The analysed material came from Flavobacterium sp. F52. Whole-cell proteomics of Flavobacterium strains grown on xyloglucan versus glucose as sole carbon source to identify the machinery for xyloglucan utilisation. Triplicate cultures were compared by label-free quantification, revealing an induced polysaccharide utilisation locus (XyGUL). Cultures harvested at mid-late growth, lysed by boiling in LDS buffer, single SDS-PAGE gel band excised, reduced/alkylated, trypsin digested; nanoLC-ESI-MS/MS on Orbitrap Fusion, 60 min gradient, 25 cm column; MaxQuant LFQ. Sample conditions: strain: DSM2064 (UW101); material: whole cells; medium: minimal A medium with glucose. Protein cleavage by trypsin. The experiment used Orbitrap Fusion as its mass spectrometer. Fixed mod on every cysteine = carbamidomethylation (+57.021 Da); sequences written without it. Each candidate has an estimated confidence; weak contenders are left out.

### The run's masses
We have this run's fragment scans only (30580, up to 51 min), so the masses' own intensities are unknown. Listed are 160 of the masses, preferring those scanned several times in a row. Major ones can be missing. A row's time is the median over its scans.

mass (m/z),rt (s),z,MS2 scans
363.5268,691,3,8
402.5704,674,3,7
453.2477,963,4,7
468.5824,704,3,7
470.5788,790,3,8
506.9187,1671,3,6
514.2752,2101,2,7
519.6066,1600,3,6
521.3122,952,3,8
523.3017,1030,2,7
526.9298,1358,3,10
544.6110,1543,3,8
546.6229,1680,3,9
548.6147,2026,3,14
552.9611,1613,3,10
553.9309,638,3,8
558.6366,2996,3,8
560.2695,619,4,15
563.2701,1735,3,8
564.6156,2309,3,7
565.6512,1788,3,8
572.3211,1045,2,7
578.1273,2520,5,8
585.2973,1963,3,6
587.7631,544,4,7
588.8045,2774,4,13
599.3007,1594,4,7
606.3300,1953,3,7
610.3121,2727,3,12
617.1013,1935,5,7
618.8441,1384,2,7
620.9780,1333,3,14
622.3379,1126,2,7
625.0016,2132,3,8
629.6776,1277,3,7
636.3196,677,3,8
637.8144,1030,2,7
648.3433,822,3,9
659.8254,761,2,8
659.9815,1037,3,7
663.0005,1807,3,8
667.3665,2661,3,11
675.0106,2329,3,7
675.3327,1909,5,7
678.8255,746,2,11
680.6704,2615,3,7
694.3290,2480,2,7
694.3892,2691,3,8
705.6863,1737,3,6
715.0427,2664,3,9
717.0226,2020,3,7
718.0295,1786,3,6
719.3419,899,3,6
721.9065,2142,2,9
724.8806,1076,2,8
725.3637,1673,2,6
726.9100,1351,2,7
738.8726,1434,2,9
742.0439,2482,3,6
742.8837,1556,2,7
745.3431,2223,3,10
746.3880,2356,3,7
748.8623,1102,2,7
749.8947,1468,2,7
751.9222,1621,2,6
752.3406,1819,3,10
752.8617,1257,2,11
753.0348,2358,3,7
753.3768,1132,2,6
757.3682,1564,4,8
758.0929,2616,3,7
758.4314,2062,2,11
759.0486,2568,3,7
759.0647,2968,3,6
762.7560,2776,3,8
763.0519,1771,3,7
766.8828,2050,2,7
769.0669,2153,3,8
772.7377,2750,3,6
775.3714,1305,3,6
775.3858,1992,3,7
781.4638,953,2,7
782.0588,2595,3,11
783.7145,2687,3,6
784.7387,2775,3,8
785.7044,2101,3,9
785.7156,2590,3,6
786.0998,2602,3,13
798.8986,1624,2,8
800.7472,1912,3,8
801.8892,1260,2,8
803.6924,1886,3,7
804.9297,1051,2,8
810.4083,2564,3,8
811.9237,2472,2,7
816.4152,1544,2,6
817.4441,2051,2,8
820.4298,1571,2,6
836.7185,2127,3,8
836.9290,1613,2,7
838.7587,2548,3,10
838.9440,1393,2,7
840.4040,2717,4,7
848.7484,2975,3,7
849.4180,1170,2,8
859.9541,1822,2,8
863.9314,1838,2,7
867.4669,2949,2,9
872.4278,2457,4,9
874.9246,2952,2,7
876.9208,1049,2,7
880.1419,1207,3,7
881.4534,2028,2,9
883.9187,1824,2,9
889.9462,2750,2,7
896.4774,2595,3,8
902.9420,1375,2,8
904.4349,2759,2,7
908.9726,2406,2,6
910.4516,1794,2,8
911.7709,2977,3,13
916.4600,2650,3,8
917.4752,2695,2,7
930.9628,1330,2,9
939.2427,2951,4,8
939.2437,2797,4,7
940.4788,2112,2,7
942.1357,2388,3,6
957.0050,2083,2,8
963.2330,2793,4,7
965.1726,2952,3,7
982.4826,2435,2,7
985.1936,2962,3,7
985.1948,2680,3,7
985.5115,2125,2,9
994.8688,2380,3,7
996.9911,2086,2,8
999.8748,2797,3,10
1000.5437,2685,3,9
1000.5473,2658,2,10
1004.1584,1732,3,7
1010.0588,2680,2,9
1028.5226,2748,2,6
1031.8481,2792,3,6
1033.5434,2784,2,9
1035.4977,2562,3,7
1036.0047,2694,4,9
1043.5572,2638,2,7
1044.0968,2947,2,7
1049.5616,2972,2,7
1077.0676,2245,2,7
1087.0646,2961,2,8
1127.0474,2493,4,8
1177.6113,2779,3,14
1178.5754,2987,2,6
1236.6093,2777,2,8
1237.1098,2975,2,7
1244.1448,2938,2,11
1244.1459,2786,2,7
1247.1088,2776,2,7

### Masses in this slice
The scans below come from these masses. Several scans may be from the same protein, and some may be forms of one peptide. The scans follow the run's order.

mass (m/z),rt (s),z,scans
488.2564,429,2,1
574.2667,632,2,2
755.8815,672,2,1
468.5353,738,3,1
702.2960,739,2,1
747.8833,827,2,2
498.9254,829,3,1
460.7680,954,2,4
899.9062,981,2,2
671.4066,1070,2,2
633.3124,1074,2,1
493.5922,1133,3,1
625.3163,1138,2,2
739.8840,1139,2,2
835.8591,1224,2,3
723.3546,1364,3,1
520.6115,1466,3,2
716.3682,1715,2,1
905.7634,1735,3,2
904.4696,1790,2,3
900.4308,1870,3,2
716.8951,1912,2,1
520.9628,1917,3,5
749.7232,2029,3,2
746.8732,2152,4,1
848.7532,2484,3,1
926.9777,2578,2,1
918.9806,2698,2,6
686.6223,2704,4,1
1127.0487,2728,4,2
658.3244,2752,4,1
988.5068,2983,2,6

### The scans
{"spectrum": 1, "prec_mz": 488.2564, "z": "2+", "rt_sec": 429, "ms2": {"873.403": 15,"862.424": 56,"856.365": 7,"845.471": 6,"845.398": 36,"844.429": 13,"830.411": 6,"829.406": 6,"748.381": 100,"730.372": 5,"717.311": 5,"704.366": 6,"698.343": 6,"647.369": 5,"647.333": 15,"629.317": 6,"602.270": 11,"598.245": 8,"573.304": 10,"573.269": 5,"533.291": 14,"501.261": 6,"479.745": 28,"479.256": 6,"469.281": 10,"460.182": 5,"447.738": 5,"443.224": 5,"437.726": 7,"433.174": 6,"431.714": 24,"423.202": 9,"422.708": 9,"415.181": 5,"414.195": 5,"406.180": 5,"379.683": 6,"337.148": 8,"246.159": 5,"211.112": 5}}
Peptide matches:
#1 INTNEKEK	0.99
Peak identities: y7-H2O²⁺ at 422.71 | y7-NH3²⁺ at 423.20 | y7²⁺ at 431.71 | b4 at 443.22 | precursor-H2O²⁺ at 479.26 | precursor-NH3²⁺ at 479.75 | y4 at 533.29 | y5-H2O at 629.32 | y5 at 647.33 | y6-H2O at 730.37 | y6 at 748.38 | b7 at 829.41 | b7 iso1 at 830.41 | y7-NH3 at 845.40 | y7 at 862.42

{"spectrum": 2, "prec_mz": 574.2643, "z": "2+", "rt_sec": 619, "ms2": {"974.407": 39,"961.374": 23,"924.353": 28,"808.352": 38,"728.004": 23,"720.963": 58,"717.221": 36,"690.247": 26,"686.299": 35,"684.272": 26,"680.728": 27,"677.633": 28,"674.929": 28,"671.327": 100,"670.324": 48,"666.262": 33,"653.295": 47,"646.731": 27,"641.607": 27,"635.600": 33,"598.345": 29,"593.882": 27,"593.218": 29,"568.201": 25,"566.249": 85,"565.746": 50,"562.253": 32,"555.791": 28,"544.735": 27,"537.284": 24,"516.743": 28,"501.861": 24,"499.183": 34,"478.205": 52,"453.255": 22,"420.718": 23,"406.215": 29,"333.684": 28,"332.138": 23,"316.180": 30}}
Peptide matches:
#1 RGQVNDMGDR	0.60
Peak identities: y4 at 478.21 | b5-H2O at 537.28 | precursor-NH3²⁺ at 565.75 | b6-NH3 at 653.30 | b6 at 670.32 | y6-NH3 at 690.25 | y9-NH3 at 974.41

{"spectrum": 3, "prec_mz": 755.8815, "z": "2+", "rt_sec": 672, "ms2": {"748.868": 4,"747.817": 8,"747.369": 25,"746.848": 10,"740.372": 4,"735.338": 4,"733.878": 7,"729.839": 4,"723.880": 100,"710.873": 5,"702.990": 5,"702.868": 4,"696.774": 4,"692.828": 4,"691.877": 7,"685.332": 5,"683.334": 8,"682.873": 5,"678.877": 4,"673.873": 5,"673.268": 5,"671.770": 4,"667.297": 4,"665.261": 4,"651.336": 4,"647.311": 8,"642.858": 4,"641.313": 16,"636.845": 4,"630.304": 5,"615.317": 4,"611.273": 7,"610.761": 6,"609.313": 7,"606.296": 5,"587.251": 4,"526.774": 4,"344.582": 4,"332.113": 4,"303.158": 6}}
Peptide matches:
#1 TKADVDKM(ox)GM(ox)ALAK	0.60
Peak identities: y12-CH4SO²⁺ at 609.31 | b6 at 630.30 | y12²⁺ at 641.31 | b12²⁺ at 647.31 | precursor-CH4SO²⁺ at 723.88 | precursor-NH3²⁺ at 747.37

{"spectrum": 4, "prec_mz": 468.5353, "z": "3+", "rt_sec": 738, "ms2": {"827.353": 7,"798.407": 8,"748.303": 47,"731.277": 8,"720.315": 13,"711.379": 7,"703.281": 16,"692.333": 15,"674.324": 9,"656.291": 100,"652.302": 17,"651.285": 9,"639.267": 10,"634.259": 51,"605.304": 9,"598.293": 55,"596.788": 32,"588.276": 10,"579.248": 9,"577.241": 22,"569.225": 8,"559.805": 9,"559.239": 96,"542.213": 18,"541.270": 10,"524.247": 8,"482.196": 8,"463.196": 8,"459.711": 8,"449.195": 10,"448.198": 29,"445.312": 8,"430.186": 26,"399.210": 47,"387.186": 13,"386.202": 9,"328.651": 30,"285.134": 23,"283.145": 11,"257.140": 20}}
Peptide matches:
#1 HFYEGNPCSHR	0.99
Peak identities: a2 at 257.14 | b2 at 285.13 | y5²⁺ at 328.65 | y3 at 399.21 | b3-H2O at 430.19 | b3 at 448.20 | y4-NH3 at 542.21 | y4 at 559.24 | b4 at 577.24 | b5 at 634.26 | y5-NH3 at 639.27 | y5 at 656.29 | b6-NH3 at 731.28 | b6 at 748.30 | y7 at 827.35

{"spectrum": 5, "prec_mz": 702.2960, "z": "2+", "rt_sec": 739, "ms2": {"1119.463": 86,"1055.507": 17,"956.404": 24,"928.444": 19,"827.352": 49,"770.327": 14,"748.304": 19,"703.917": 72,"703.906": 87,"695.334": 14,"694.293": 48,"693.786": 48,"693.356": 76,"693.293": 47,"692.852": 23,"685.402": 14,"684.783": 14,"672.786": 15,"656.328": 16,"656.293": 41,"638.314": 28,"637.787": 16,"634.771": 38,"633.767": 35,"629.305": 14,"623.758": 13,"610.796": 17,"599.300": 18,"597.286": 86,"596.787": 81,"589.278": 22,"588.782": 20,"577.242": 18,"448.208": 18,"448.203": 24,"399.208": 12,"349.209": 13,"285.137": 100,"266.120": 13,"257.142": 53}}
The same neutral mass as scan 4, in a different charge state and at about the same time. The peaks in common include that scan's b2, b3, b4, b6, y3, y5 and y7.
Peptide matches:
#1 HFYEGNPCSHR	0.99
Peak identities: a2 at 257.14 | b2 at 285.14 | y3 at 399.21 | b3 at 448.20 | b4 at 577.24 | y10²⁺ at 633.77 | y5 at 656.29 | precursor-H2O²⁺ at 693.29 | precursor-NH3²⁺ at 693.79 | precursor-NH3²⁺ iso1 at 694.29 | b6 at 748.30 | y6 at 770.33 | y7 at 827.35 | y8 at 956.40 | y9 at 1119.46

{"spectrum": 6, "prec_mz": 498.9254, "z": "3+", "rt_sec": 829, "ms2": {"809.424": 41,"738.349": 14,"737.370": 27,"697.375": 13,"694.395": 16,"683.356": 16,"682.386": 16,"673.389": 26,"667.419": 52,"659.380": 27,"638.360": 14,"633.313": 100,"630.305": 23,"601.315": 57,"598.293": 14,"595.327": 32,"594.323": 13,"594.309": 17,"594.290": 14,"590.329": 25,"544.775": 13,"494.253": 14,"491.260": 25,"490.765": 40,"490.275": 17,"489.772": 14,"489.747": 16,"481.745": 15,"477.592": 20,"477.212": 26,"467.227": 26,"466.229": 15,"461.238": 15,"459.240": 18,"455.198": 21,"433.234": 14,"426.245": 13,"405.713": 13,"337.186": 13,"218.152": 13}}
Peptide matches:
#1 TKADVDKM(ox)GMALAK	0.85
Peak identities: y2 at 218.15 | y8²⁺ at 433.23 | precursor-CH4SO³⁺ at 477.59 | y9-H2O²⁺ at 481.75 | y6 at 590.33 | y12-CH4SO²⁺ at 601.32 | b6 at 630.31 | y12²⁺ at 633.31 | y13²⁺ at 697.38 | y7 at 737.37

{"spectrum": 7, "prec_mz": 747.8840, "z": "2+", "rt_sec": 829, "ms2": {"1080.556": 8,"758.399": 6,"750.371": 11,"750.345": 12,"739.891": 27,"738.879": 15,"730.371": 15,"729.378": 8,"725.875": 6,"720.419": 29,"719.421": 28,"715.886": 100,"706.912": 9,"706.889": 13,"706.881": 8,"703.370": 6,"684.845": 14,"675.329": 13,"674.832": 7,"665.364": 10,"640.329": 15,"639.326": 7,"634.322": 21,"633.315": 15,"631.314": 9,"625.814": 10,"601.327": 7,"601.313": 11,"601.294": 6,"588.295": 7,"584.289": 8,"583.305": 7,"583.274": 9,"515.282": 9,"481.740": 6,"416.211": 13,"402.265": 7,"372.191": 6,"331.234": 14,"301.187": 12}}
Peptide matches:
#1 TKADVDKM(ox)GMALAK	0.75
#2 TKADVDKMGM(ox)ALAK	0.20
The doubt is over which residue is modified.
Peak identities (best match): b3 at 301.19 | y3 at 331.23 | y4 at 402.27 | b4 at 416.21 | b9²⁺ at 481.74 | b5 at 515.28 | y12-CH4SO²⁺ at 601.31 | y12²⁺ at 633.32 | b12²⁺ at 639.33 | b13²⁺ at 674.83 | precursor-CH4SO²⁺ at 715.89 | precursor-H2O²⁺ at 738.88 | b7 at 758.40

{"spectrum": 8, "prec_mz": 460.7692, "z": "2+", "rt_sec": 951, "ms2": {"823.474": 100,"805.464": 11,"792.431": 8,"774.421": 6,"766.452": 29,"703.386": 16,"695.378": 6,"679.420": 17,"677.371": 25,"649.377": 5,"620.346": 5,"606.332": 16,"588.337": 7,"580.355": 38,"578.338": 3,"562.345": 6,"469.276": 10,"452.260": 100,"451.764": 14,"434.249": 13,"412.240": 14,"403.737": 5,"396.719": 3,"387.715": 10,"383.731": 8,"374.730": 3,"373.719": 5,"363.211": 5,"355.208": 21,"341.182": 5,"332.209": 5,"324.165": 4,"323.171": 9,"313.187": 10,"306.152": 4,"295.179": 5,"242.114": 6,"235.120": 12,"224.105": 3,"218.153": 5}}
Peptide matches: unidentified

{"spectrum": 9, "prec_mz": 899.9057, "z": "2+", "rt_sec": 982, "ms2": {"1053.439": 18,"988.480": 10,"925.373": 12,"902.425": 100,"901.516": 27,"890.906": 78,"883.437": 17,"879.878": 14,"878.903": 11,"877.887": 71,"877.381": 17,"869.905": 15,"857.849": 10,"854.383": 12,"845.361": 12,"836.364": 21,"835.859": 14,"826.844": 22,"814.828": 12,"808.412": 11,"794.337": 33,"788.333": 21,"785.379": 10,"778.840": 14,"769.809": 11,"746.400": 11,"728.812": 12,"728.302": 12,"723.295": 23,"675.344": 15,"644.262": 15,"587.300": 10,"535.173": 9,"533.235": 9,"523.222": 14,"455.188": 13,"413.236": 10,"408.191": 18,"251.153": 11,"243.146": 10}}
Peptide matches:
#1 KNTPYAAQMAAEDCTK	0.99
Peak identities: b2 at 243.15 | y3 at 408.19 | y4 at 523.22 | b6 at 675.34 | y6 at 723.30 | y13²⁺ at 728.30 | y14²⁺ at 778.84 | y7 at 794.34 | b15²⁺ at 826.84 | y15²⁺ at 835.86 | y15²⁺ iso1 at 836.36 | precursor-H2O²⁺ at 890.91 | y8 at 925.37 | y9 at 1053.44

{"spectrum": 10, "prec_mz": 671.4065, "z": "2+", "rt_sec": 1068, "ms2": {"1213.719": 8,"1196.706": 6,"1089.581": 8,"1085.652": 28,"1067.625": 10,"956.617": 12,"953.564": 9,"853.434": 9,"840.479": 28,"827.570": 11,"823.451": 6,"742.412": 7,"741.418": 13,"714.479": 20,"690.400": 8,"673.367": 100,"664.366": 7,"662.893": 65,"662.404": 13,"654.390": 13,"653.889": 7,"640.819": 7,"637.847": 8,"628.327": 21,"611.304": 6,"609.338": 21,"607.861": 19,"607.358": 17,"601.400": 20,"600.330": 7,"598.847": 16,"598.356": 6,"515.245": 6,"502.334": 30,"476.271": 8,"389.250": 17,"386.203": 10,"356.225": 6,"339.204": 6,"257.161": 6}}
Peptide matches:
#1 KQEELLVLNKK	0.99
Peak identities: b2 at 257.16 | b3 at 386.20 | y3 at 389.25 | y4 at 502.33 | b4 at 515.25 | b10²⁺ at 598.36 | y10-NH3²⁺ at 598.85 | a5 at 600.33 | y5 at 601.40 | y10²⁺ at 607.36 | y10²⁺ iso1 at 607.86 | b5-NH3 at 611.30 | b5 at 628.33 | precursor-H2O²⁺ at 662.40 | precursor-NH3²⁺ at 662.89 | y6 at 714.48 | b6 at 741.42 | b7-NH3 at 823.45 | y7 at 827.57 | b7 at 840.48 | b8 at 953.56 | y8 at 956.62 | b9 at 1067.63 | y9 at 1085.65 | y10 at 1213.72

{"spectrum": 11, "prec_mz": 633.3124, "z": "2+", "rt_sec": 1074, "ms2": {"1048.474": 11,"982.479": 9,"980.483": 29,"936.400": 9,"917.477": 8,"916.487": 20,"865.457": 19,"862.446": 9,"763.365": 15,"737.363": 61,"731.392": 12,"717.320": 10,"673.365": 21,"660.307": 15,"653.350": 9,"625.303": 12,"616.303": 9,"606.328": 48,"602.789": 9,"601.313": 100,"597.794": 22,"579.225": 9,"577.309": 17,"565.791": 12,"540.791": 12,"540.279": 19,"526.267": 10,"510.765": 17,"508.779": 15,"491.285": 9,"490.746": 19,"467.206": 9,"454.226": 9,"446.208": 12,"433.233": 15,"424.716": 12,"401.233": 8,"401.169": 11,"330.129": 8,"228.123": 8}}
Compared with scan 6, the neutral mass is about 229.14 Da lighter. Shared peaks include that scan's y7 and y8²⁺. Moved by the same mass: scan 6's b6 to 401.17 (b4 here).
Peptide matches:
#1 ADVDKMGM(ox)ALAK	0.99
Peak identities: internal DVD at 330.13 | b4 at 401.17 | y8-CH4SO²⁺ at 401.23 | y8-NH3²⁺ at 424.72 | y8²⁺ at 433.23 | y9²⁺ at 490.75 | y10²⁺ at 540.28 | y11-CH4SO²⁺ at 565.79 | y11²⁺ at 597.79 | precursor-CH4SO²⁺ at 601.31 | y6 at 606.33 | b6 at 660.31 | y7-CH4SO at 673.37 | b7 at 717.32 | y7 at 737.36 | y8 at 865.46 | y9-CH4SO at 916.49 | y9 at 980.48 | b10 at 1048.47

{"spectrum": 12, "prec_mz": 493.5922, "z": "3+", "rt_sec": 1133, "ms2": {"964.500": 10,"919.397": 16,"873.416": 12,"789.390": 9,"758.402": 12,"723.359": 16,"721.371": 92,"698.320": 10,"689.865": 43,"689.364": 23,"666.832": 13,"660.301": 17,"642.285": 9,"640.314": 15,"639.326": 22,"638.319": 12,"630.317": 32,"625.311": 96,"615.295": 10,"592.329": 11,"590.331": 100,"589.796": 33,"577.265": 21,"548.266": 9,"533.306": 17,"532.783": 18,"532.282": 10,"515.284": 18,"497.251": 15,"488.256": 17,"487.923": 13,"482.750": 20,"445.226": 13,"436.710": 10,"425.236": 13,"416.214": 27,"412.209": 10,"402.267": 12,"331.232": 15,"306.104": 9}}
Relative to scan 6, this peptide measures about 16.00 Da lighter. Recurring here: scan 6's b6 and y6. Shifted by that mass, divided by the ion's charge: that scan's y7 to 721.37, y8²⁺ to 425.24, y12²⁺ to 625.31, y13²⁺ to 689.36.
Peptide matches:
#1 TKADVDKMGMALAK	0.99
Peak identities: y3 at 331.23 | y4 at 402.27 | b4 at 416.21 | y8²⁺ at 425.24 | b8-NH3²⁺ at 436.71 | b8²⁺ at 445.23 | y9²⁺ at 482.75 | precursor-NH3³⁺ at 487.92 | precursor-NH3³⁺ iso1 at 488.26 | b5 at 515.28 | y10²⁺ at 532.28 | y5 at 533.31 | y11²⁺ at 589.80 | y6 at 590.33 | y12²⁺ at 625.31 | b6 at 630.32 | b13²⁺ at 666.83 | y13²⁺ at 689.36 | y7 at 721.37 | b7 at 758.40 | y9 at 964.50

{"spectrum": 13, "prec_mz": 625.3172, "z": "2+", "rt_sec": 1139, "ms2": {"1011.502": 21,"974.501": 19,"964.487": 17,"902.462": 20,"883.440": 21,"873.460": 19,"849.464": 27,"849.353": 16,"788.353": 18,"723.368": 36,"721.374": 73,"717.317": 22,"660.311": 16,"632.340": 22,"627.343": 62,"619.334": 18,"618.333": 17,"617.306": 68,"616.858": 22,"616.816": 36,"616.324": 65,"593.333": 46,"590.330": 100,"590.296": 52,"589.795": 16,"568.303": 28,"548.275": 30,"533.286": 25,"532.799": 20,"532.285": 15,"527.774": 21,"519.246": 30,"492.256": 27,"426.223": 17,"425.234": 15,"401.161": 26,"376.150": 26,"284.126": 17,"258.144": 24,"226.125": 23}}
Relative to scan 11, this peptide measures about 15.99 Da lighter. Shared peaks include scan 11's b4 and b7. Shifted by that mass, divided by the ion's charge: that scan's y6 to 590.33, y7 to 721.37, y8 to 849.46, y8²⁺ to 425.23, y9 to 964.49.
Peptide matches:
#1 ADVDKMGMALAK	0.99
Peak identities: a3 at 258.14 | b4 at 401.16 | y8²⁺ at 425.23 | y10²⁺ at 532.29 | y11²⁺ at 589.80 | y6 at 590.33 | b7 at 717.32 | y7 at 721.37 | y8 at 849.46 | y9 at 964.49

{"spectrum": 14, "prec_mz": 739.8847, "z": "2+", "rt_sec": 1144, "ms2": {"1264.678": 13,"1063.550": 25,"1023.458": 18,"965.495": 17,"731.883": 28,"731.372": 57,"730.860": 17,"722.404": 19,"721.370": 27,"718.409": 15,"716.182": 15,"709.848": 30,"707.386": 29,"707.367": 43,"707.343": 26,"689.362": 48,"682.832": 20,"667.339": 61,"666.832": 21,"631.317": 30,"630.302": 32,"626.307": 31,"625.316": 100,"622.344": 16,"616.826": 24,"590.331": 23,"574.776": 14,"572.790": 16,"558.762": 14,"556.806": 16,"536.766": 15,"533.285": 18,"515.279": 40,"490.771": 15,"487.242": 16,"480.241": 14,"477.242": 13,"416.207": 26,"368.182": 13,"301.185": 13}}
The same neutral mass as scan 12, at another charge and at about the same time. Recurring here: that scan's b4, b5, b6, b13²⁺, y6, y7, y12²⁺ and y13²⁺.
Peptide matches:
#1 TKADVDKMGMALAK	0.99
Peak identities: b3 at 301.19 | b4 at 416.21 | b5 at 515.28 | b11²⁺ at 574.78 | y6 at 590.33 | y12²⁺ at 625.32 | b6 at 630.30 | b12²⁺ at 631.32 | b13²⁺ at 666.83 | y13²⁺ at 689.36 | y7 at 721.37 | precursor-NH3²⁺ at 731.37 | y10 at 1063.55

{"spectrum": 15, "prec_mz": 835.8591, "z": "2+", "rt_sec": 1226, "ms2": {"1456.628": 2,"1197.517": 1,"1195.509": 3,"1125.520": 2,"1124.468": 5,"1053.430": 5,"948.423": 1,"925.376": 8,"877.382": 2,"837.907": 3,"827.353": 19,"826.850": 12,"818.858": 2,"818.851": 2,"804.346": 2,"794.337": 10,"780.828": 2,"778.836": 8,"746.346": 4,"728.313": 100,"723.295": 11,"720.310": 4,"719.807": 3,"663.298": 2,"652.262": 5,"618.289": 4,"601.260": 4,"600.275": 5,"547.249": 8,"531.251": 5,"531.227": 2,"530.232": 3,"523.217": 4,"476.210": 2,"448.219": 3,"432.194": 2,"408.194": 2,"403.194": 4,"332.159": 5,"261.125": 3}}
Relative to scan 9, this peptide measures about 128.09 Da lighter. Recurring here: scan 9's y3, y4, y6, y7, y8, y9, y13²⁺ and y14²⁺. Shifted by that mass: that scan's b6 to 547.25 (b5 here).
Peptide matches:
#1 NTPYAAQMAAEDCTK	0.99
Peak identities: internal PY at 261.13 | internal PYA at 332.16 | internal PYAA at 403.19 | y3 at 408.19 | a4 at 448.22 | b4 at 476.21 | y4 at 523.22 | internal PYAAQ at 531.25 | b5 at 547.25 | b6-H2O at 600.28 | b6-NH3 at 601.26 | b6 at 618.29 | y5 at 652.26 | y13-NH3²⁺ at 719.81 | y13-NH3²⁺ iso1 at 720.31 | y6 at 723.30 | y13²⁺ at 728.31 | b7 at 746.35 | y14²⁺ at 778.84 | y7 at 794.34 | precursor-H2O²⁺ at 826.85 | precursor-NH3²⁺ at 827.35 | b8 at 877.38 | y8 at 925.38 | b9 at 948.42 | y9 at 1053.43 | y10 at 1124.47 | y11 at 1195.51

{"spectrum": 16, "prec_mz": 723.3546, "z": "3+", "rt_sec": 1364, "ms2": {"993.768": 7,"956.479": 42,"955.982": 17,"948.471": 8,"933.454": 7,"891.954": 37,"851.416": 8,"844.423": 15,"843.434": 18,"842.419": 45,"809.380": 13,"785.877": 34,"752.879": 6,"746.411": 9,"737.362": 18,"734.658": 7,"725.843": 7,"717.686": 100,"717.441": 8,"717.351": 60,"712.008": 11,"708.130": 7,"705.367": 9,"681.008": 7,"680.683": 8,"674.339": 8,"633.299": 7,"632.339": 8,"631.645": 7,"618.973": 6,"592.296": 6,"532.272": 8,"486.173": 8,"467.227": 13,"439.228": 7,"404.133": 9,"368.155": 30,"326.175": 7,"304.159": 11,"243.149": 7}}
Peptide matches:
#1 EQQVLGGKFDKENYVEER	0.90
Peak identities: y2 at 304.16 | b3-H2O at 368.16 | b4-H2O at 467.23 | y4 at 532.27 | precursor-H2O³⁺ at 717.35 | precursor-NH3³⁺ at 717.69 | b13²⁺ at 737.36 | y13²⁺ at 785.88 | y6 at 809.38 | y14²⁺ at 842.42 | y15²⁺ at 891.95 | y16²⁺ at 955.98

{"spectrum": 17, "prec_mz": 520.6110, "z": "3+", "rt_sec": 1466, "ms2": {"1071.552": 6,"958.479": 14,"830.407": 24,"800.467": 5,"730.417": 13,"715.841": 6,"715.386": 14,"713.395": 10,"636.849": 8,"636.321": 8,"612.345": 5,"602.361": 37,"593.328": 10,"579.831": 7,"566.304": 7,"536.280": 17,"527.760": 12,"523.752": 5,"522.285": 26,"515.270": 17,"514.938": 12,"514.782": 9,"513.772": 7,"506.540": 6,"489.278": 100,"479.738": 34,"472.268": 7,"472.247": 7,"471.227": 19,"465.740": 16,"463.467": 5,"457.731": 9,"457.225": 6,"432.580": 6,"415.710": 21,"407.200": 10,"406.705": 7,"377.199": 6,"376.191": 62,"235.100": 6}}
Peptide matches:
#1 KRPEGFDQLISGGR	0.75
#2 KRPEGFDQLLSGGR	0.15
Leucine and isoleucine cannot be told apart here.
Peak identities (best match): y4 at 376.19 | b7-H2O²⁺ at 406.71 | b7-NH3²⁺ at 407.20 | b7²⁺ at 415.71 | b8-NH3²⁺ at 471.23 | y5-NH3 at 472.25 | b8²⁺ at 479.74 | y5 at 489.28 | precursor-NH3³⁺ at 514.94 | precursor-NH3³⁺ iso1 at 515.27 | b9-NH3²⁺ at 527.76 | b9²⁺ at 536.28 | y6 at 602.36 | y7-NH3 at 713.40 | b6 at 715.39 | y7 at 730.42 | b7 at 830.41 | b8 at 958.48 | b9 at 1071.55

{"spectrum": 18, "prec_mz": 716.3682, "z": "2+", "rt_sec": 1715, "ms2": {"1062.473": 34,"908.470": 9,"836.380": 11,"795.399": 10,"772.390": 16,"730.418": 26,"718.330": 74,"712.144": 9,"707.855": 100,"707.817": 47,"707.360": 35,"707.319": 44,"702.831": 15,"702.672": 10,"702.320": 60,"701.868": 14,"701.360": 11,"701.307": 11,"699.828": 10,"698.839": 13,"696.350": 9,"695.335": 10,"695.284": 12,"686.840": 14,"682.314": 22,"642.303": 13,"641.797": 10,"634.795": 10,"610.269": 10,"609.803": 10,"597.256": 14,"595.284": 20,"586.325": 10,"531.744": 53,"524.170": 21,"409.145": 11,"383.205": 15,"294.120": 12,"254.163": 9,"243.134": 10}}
Peptide matches:
#1 RPEGFDQLISGGR	0.75
#2 RPEGFDQLLSGGR	0.15
Leucine and isoleucine cannot be told apart here.
Peak identities (best match): b2 at 254.16 | b3 at 383.21 | b6 at 702.32 | precursor-H2O²⁺ at 707.36 | precursor-NH3²⁺ at 707.86 | y7 at 730.42

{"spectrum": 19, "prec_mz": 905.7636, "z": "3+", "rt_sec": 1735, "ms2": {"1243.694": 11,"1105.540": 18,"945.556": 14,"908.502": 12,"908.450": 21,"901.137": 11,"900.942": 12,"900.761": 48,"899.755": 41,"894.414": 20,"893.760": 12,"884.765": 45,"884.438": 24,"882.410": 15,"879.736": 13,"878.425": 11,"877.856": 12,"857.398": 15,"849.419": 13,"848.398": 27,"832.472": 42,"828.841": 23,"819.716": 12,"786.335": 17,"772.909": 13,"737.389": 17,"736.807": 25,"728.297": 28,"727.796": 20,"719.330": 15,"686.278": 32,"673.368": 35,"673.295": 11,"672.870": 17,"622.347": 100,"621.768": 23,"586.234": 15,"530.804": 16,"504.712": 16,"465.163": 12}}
Peptide matches:
#1 ATSTM(ox)EFSHYAETPSNISEEVIKK	0.90
Peak identities: internal STM(ox)E at 465.16 | b9²⁺ at 504.71 | b10²⁺ at 586.23 | b11²⁺ at 621.77 | y11²⁺ at 622.35 | y12²⁺ at 672.87 | b12²⁺ at 686.28 | b13-H2O²⁺ at 727.80 | b13-H2O²⁺ iso1 at 728.30 | b13²⁺ at 736.81 | y13²⁺ at 737.39 | y14²⁺ at 772.91 | b15²⁺ at 828.84 | y7 at 832.47 | y22³⁺ at 848.40 | precursor-H2O³⁺ at 899.76 | y8 at 945.56 | y11 at 1243.69

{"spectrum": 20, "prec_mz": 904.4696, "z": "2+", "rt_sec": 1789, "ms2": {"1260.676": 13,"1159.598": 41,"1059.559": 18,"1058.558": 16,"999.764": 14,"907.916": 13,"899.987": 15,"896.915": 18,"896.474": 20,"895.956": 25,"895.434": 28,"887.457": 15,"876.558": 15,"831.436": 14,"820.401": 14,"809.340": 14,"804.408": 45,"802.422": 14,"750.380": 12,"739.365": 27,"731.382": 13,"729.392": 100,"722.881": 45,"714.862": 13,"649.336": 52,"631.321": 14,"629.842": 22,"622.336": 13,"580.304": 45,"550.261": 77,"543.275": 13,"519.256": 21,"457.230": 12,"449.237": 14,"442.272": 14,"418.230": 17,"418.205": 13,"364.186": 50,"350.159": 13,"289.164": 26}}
Peptide matches:
#1 SLYWVTSGGKPLTENR	0.99
Peak identities: y2 at 289.16 | b3 at 364.19 | y3 at 418.21 | y8-NH3²⁺ at 449.24 | y4 at 519.26 | b4 at 550.26 | y11²⁺ at 580.30 | y12²⁺ at 629.84 | b5-H2O at 631.32 | b5 at 649.34 | y13²⁺ at 722.88 | y6 at 729.39 | b6 at 750.38 | y14²⁺ at 804.41 | precursor-NH3²⁺ at 895.96 | y10 at 1058.56 | y10 iso1 at 1059.56 | y11 at 1159.60

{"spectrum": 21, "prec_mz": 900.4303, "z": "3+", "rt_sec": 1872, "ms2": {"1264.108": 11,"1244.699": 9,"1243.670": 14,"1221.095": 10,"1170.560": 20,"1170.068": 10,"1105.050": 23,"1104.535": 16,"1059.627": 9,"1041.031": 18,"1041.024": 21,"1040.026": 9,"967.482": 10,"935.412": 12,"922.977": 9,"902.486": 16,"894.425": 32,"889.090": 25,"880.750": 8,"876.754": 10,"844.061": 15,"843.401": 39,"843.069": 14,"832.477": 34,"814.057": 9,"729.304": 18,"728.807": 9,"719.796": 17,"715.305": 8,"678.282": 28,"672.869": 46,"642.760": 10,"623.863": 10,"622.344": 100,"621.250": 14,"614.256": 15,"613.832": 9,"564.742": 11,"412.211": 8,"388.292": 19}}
Compared with scan 19, this peptide measures about 16.00 Da lighter. Shared peaks include scan 19's y7, y11, y11²⁺ and y12²⁺. Moved by the same mass, divided by the ion's charge: that scan's b12²⁺ to 678.28, b13²⁺ to 728.81, y22³⁺ to 843.07.
Peptide matches:
#1 ATSTMEFSHYAETPSNISEEVIKK	0.90
Peak identities: y3 at 388.29 | y11-NH3²⁺ at 613.83 | b6 at 621.25 | y11²⁺ at 622.34 | y12²⁺ at 672.87 | b12²⁺ at 678.28 | b13-H2O²⁺ at 719.80 | b13²⁺ at 728.81 | y21³⁺ at 814.06 | y7 at 832.48 | y22³⁺ at 843.07 | y22³⁺ iso1 at 843.40 | y23³⁺ at 876.75 | precursor-H2O³⁺ at 894.43 | y16²⁺ at 922.98 | y18²⁺ at 1040.03 | y19²⁺ at 1104.54 | y20²⁺ at 1170.07 | y20²⁺ iso1 at 1170.56 | y11 at 1243.67 | y22²⁺ at 1264.11

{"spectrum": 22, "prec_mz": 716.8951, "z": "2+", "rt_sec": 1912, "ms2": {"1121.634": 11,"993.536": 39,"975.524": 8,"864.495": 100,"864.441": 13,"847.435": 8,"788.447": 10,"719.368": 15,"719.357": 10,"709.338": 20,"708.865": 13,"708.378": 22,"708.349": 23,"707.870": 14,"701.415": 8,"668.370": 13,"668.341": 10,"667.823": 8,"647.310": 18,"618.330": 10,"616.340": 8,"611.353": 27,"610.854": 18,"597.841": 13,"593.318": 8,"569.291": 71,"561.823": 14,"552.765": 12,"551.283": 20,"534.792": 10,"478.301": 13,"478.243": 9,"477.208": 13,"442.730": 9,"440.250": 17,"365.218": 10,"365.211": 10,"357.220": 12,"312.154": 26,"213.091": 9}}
Peptide matches:
#1 PDVKEPFAALAFK	0.99
Peak identities: b3 at 312.15 | y3 at 365.22 | b4 at 440.25 | b8²⁺ at 442.73 | b9²⁺ at 478.24 | y4 at 478.30 | b10²⁺ at 534.79 | b5-H2O at 551.28 | b5 at 569.29 | y11²⁺ at 610.85 | y11²⁺ iso1 at 611.35 | y12²⁺ at 668.37 | precursor-NH3²⁺ at 708.38 | y8 at 864.50 | y9-H2O at 975.52 | y9 at 993.54 | y10 at 1121.63

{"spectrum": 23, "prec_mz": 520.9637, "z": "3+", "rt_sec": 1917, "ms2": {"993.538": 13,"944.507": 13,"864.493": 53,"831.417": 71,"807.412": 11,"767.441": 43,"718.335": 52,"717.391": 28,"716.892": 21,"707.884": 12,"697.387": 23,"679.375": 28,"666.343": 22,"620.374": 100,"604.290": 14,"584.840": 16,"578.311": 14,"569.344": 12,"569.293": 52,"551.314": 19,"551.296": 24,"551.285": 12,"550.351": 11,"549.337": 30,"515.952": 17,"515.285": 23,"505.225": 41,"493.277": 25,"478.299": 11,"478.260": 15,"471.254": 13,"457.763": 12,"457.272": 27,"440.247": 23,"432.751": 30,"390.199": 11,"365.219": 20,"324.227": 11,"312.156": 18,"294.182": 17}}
Compared with scan 22, the neutral mass is about 128.09 Da heavier. Recurring here: that scan's y3, y4, y8 and y9. Shifted by that mass: scan 22's b3 to 440.25 (b4 here), b5 to 697.39 (b6 here).
Peptide matches:
#1 KPDVKEPFAALAFK	0.99
Peak identities: y2 at 294.18 | internal PDV at 312.16 | y3 at 365.22 | y8²⁺ at 432.75 | b4 at 440.25 | b8²⁺ at 471.25 | y13³⁺ at 478.26 | y4 at 478.30 | precursor-NH3³⁺ at 515.29 | y5 at 549.34 | b5-NH3 at 551.31 | internal PDVKE at 569.29 | y6 at 620.37 | internal PDVKEP at 666.34 | b6-H2O at 679.38 | b6 at 697.39 | b13²⁺ at 707.88 | y13²⁺ at 716.89 | y13²⁺ iso1 at 717.39 | y7 at 767.44 | y8 at 864.49 | y9 at 993.54

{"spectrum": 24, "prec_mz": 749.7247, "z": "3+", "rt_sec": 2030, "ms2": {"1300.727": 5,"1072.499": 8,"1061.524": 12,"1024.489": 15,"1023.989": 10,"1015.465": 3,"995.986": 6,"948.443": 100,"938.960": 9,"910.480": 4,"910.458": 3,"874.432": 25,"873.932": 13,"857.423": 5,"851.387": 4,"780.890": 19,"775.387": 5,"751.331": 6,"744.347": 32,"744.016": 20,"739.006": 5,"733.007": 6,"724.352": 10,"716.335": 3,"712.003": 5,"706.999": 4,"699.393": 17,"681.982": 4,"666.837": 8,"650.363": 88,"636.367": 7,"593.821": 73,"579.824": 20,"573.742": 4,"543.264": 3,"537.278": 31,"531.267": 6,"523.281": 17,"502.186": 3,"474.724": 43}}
Peptide matches:
#1 KRPSMVPNYIIPSESEMLR	0.90
Peak identities: y8²⁺ at 474.72 | y9²⁺ at 531.27 | b9²⁺ at 537.28 | b10²⁺ at 593.82 | b11²⁺ at 650.36 | b6 at 699.39 | y7 at 851.39 | b8 at 910.48 | y8 at 948.44 | y9 at 1061.52

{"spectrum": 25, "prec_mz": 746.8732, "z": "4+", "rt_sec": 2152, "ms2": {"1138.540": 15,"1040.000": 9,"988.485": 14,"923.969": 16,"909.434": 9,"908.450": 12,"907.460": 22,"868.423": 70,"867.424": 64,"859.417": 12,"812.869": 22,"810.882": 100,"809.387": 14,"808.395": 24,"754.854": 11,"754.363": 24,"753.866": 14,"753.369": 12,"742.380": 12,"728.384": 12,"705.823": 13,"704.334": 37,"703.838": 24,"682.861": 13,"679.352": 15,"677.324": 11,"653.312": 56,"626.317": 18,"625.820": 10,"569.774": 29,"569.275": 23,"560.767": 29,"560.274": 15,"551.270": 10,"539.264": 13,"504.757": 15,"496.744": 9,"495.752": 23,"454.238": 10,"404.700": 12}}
Peptide matches:
#1 SIHNGGIEVTEIIDVTPM(ox)PHNGCRPPK	0.90
Peak identities: b8²⁺ at 404.70 | b9²⁺ at 454.24 | b10-H2O²⁺ at 495.75 | b10²⁺ at 504.76 | b11-H2O²⁺ at 560.27 | b11-NH3²⁺ at 560.77 | b11²⁺ at 569.28 | b11²⁺ iso1 at 569.77 | b12²⁺ at 625.82 | b7 at 679.35 | y12²⁺ at 704.33 | y13²⁺ at 753.87 | y13²⁺ iso1 at 754.36 | b8 at 808.40 | y15-NH3²⁺ at 859.42 | b9 at 907.46

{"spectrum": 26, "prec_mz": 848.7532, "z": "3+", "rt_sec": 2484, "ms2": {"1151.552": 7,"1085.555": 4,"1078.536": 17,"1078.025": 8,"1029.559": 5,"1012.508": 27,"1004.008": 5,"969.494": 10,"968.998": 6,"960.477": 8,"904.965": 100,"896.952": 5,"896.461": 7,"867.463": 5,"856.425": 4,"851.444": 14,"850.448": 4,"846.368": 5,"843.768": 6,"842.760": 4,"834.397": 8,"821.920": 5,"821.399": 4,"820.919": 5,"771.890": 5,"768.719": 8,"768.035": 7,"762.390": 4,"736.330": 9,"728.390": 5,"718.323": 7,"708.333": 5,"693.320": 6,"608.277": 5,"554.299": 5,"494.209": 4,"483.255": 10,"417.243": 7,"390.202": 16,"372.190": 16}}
Peptide matches:
#1 ELFMSQPAVSQQISMLEAHVGNK	0.90
Peak identities: b3-H2O at 372.19 | b3 at 390.20 | y4 at 417.24 | internal PAVSQ at 483.26 | y5 at 554.30 | b5 at 608.28 | a6 at 708.33 | b6-H2O at 718.32 | b6 at 736.33 | y14-H2O²⁺ at 762.39 | y15²⁺ at 820.92 | precursor-H2O³⁺ at 842.76 | y8-NH3 at 850.45 | y16²⁺ at 856.43 | y8 at 867.46 | y17-NH3²⁺ at 896.46 | y17²⁺ at 904.97 | y18-NH3²⁺ at 960.48 | y18²⁺ at 969.00 | y18²⁺ iso1 at 969.49 | y19-NH3²⁺ at 1004.01 | y19²⁺ at 1012.51 | y20²⁺ at 1078.03 | y20²⁺ iso1 at 1078.54 | y10 at 1085.56 | y21²⁺ at 1151.55

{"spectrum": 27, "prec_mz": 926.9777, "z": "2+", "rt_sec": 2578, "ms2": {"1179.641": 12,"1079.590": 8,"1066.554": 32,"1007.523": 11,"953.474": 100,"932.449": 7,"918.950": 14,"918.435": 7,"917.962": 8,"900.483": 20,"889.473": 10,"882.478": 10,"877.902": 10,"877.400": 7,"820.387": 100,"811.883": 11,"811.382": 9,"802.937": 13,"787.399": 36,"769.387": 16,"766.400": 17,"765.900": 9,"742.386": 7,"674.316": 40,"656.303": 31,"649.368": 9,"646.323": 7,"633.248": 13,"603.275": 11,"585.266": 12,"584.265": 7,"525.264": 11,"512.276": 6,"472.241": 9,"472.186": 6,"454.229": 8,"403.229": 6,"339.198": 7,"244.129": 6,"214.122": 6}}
Peptide matches:
#1 AATIDMAIIPM(ox)LAGSSFK	0.90
Peak identities: b3 at 244.13 | b4-H2O at 339.20 | b5-H2O at 454.23 | b5 at 472.24 | y5 at 525.26 | b6-H2O at 585.27 | b6 at 603.28 | a7 at 646.32 | b7-H2O at 656.30 | b7 at 674.32 | b8-H2O at 769.39 | b8 at 787.40 | b9-H2O at 882.48 | y9-CH4SO at 889.47 | b9 at 900.48 | precursor-H2O²⁺ at 917.96 | y9 at 953.47 | y10 at 1066.55 | y11 at 1179.64
Likely co-fragmented peptide: VNPDGTFDPNFFVDLR (2+, m/z 926.94): y3 at 403.23 | b6 at 584.27 | y5 at 649.37 | y8 at 1007.52

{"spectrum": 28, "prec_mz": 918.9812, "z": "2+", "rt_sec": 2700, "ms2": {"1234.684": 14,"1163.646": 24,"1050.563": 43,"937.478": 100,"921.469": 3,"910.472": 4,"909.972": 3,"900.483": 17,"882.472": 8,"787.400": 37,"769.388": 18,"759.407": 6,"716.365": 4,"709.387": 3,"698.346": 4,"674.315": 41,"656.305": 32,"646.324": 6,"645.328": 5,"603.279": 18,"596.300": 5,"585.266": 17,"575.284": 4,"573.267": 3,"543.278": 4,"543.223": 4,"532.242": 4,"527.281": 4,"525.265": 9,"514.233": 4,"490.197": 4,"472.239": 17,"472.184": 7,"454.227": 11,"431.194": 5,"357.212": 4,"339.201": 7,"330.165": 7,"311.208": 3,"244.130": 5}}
Against scan 27, the neutral mass is about 15.99 Da lighter. Shared peaks include that scan's b3, b5, b6, b7, b8, b9 and y5. Moved by the same mass: scan 27's y9 to 937.48, y10 to 1050.56, y11 to 1163.65.
Peptide matches:
#1 AATIDMAIIPMLAGSSFK	0.99
Peak identities: b3 at 244.13 | internal TID at 330.17 | b4-H2O at 339.20 | b4 at 357.21 | internal IDMA at 431.19 | b5-H2O at 454.23 | b5 at 472.24 | y5 at 525.27 | a6 at 575.28 | b6-H2O at 585.27 | y6 at 596.30 | b6 at 603.28 | a7 at 646.32 | b7-H2O at 656.31 | b7 at 674.32 | y7 at 709.39 | a8 at 759.41 | b8-H2O at 769.39 | b8 at 787.40 | b9-H2O at 882.47 | b9 at 900.48 | precursor-H2O²⁺ at 909.97 | precursor-NH3²⁺ at 910.47 | y9 at 937.48 | y10 at 1050.56 | y11 at 1163.65 | y12 at 1234.68

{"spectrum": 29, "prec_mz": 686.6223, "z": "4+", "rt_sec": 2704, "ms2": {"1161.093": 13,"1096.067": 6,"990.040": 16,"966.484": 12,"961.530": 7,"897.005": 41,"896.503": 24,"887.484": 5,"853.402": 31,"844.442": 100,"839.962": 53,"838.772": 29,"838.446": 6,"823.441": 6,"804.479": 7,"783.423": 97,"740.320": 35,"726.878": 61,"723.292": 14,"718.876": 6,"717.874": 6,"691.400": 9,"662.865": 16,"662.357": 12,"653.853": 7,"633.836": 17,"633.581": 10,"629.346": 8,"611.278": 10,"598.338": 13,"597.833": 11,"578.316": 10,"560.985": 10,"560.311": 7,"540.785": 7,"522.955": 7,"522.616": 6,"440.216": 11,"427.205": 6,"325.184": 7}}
Peptide matches:
#1 VIPINDNGELIIEEFDKLLSDKTK	0.99
Peak identities: internal PIN at 325.18 | y13³⁺ at 522.62 | y14³⁺ at 560.31 | y5 at 578.32 | y10²⁺ at 597.83 | y10²⁺ iso1 at 598.34 | internal PINDNG at 611.28 | y22⁴⁺ at 633.58 | y22⁴⁺ iso1 at 633.84 | y11-NH3²⁺ at 653.85 | y11²⁺ at 662.36 | y11²⁺ iso1 at 662.87 | y6 at 691.40 | y12-H2O²⁺ at 717.87 | y12²⁺ at 726.88 | y13²⁺ at 783.42 | y7 at 804.48 | y14²⁺ at 839.96 | y22³⁺ at 844.44 | y15²⁺ at 896.50 | y15²⁺ iso1 at 897.01 | y20²⁺ at 1161.09

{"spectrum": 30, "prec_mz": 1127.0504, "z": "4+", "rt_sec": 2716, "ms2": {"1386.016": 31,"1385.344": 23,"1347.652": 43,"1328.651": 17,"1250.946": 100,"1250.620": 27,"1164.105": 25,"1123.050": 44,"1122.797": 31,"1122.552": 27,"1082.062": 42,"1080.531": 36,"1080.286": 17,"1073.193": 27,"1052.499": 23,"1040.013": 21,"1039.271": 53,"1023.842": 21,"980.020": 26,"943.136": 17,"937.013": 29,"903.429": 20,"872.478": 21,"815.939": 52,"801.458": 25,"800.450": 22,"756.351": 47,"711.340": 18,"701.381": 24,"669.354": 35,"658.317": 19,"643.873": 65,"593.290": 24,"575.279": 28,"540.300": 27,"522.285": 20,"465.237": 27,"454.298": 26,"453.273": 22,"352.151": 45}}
Peptide matches: unassigned

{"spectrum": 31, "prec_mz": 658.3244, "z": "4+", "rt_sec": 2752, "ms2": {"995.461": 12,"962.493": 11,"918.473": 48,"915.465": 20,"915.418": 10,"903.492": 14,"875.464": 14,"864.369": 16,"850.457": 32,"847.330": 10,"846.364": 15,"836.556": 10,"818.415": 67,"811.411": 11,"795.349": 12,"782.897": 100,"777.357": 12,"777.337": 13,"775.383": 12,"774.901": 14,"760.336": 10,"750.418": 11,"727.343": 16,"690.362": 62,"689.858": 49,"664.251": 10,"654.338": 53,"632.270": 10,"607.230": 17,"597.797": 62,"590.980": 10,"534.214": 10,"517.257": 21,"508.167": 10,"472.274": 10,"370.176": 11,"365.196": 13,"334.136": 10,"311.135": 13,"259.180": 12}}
Peptide matches:
#1 GTSTYDGISIAWAIAEFLHEHPSK	0.90
Peak identities: y10²⁺ at 597.80 | b6-H2O at 607.23 | y11²⁺ at 654.34 | b7-H2O at 664.25 | y12²⁺ at 689.86 | y12²⁺ iso1 at 690.36 | b8-H2O at 777.34 | y13²⁺ at 782.90 | b8 at 795.35 | y14²⁺ at 818.42 | b9-H2O at 864.37 | y16²⁺ at 918.47 | b10 at 995.46

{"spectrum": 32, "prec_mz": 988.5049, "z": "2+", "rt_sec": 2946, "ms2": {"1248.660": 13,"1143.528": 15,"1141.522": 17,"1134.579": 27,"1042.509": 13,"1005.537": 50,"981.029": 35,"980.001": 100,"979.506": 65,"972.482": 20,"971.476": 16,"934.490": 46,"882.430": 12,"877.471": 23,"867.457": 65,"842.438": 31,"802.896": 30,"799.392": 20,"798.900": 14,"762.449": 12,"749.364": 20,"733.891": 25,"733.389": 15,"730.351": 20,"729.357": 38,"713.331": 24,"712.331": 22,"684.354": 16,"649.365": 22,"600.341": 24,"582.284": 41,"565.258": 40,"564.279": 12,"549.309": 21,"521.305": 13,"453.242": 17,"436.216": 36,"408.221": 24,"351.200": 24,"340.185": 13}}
Peptide matches:
#1 QNPIEFIEAGDIGAAVGFK	0.99
Peak identities: internal PIE at 340.19 | y3 at 351.20 | b4-NH3 at 436.22 | b4 at 453.24 | y5 at 521.31 | b5-H2O at 564.28 | b5-NH3 at 565.26 | b5 at 582.28 | y7 at 649.37 | b6-NH3 at 712.33 | b6 at 729.36 | y8 at 762.45 | b7 at 842.44 | y17²⁺ at 867.46 | y9 at 877.47 | y10 at 934.49 | b8 at 971.48 | precursor-H2O²⁺ at 979.51 | precursor-NH3²⁺ at 980.00 | y11 at 1005.54 | b9 at 1042.51 | y12 at 1134.58

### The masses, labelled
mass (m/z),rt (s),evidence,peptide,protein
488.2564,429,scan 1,INTNEKEK,-
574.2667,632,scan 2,RGQVNDMGDR (uncertain),"fusA, if the peptide is right"
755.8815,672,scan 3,TKADVDKM(ox)GM(ox)ALAK (uncertain),"fusA, if the peptide is right"
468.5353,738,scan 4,HFYEGNPCSHR,-
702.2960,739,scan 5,HFYEGNPCSHR,-
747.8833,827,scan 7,TKADVDKM(ox)GMALAK (site uncertain),fusA
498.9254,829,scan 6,TKADVDKM(ox)GMALAK,fusA
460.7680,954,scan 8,unknown,-
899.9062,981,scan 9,KNTPYAAQMAAEDCTK,rpsK
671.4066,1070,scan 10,KQEELLVLNKK,-
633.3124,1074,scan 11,ADVDKMGM(ox)ALAK,fusA
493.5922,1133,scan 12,TKADVDKMGMALAK,fusA
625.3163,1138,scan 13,ADVDKMGMALAK,fusA
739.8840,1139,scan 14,TKADVDKMGMALAK,fusA
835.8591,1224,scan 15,NTPYAAQMAAEDCTK,rpsK
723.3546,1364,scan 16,EQQVLGGKFDKENYVEER,-
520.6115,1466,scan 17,KRPEGFDQLISGGR (I or L uncertain),UDP-3-O-(3-hydroxymyristoyl)glucosamine N-acyltransferase (A0AA94F249)
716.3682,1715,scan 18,RPEGFDQLISGGR (I or L uncertain),UDP-3-O-(3-hydroxymyristoyl)glucosamine N-acyltransferase (A0AA94F249)
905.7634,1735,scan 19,ATSTM(ox)EFSHYAETPSNISEEVIKK,fusA
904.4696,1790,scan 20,SLYWVTSGGKPLTENR,-
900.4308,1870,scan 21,ATSTMEFSHYAETPSNISEEVIKK,fusA
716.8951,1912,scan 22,PDVKEPFAALAFK,fusA
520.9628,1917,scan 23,KPDVKEPFAALAFK,fusA
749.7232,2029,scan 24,KRPSMVPNYIIPSESEMLR,yjiE
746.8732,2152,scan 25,SIHNGGIEVTEIIDVTPM(ox)PHNGCRPPK,rpsK
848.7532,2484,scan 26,ELFMSQPAVSQQISMLEAHVGNK,yjiE
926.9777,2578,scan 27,AATIDMAIIPM(ox)LAGSSFK,fusA
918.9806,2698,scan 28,AATIDMAIIPMLAGSSFK,fusA
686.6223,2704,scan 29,VIPINDNGELIIEEFDKLLSDKTK,-
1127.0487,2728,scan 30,unknown,-
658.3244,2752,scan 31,GTSTYDGISIAWAIAEFLHEHPSK,-
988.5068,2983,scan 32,QNPIEFIEAGDIGAAVGFK,fusA

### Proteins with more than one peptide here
- Scans 6, 7, 11, 12, 13, 14, 19, 21, 22, 23, 27, 28 and 32: 7 peptides of Elongation factor G (fusA, A0ABY0LZK5, Flavobacterium anhuiense). These scans cover residues 259-276, 321-334, 382-400, 435-448 and 690-713 of its 718 residues. Scans 2 and 3 may belong here too.
- Scans 9, 15 and 25: 3 peptides of Small ribosomal subunit protein uS11 (rpsK, A0A1G5J9A0, Flavobacterium anhuiense). These scans cover residues 55-70 and 97-123 of its 127 residues.
- Scans 17 and 18: 2 peptides of UDP-3-O-(3-hydroxymyristoyl)glucosamine N-acyltransferase (EJB19_12660, A0AA94F249, Flavobacterium columnare). These scans cover residues 166-179 of its 313 residues.
- Scans 24 and 26: 2 peptides of DNA-binding transcriptional regulator, LysR family (yjiE, A0AAC9D1H7, Flavobacterium anhuiense). These scans cover residues 25-47 and 215-233 of its 301 residues.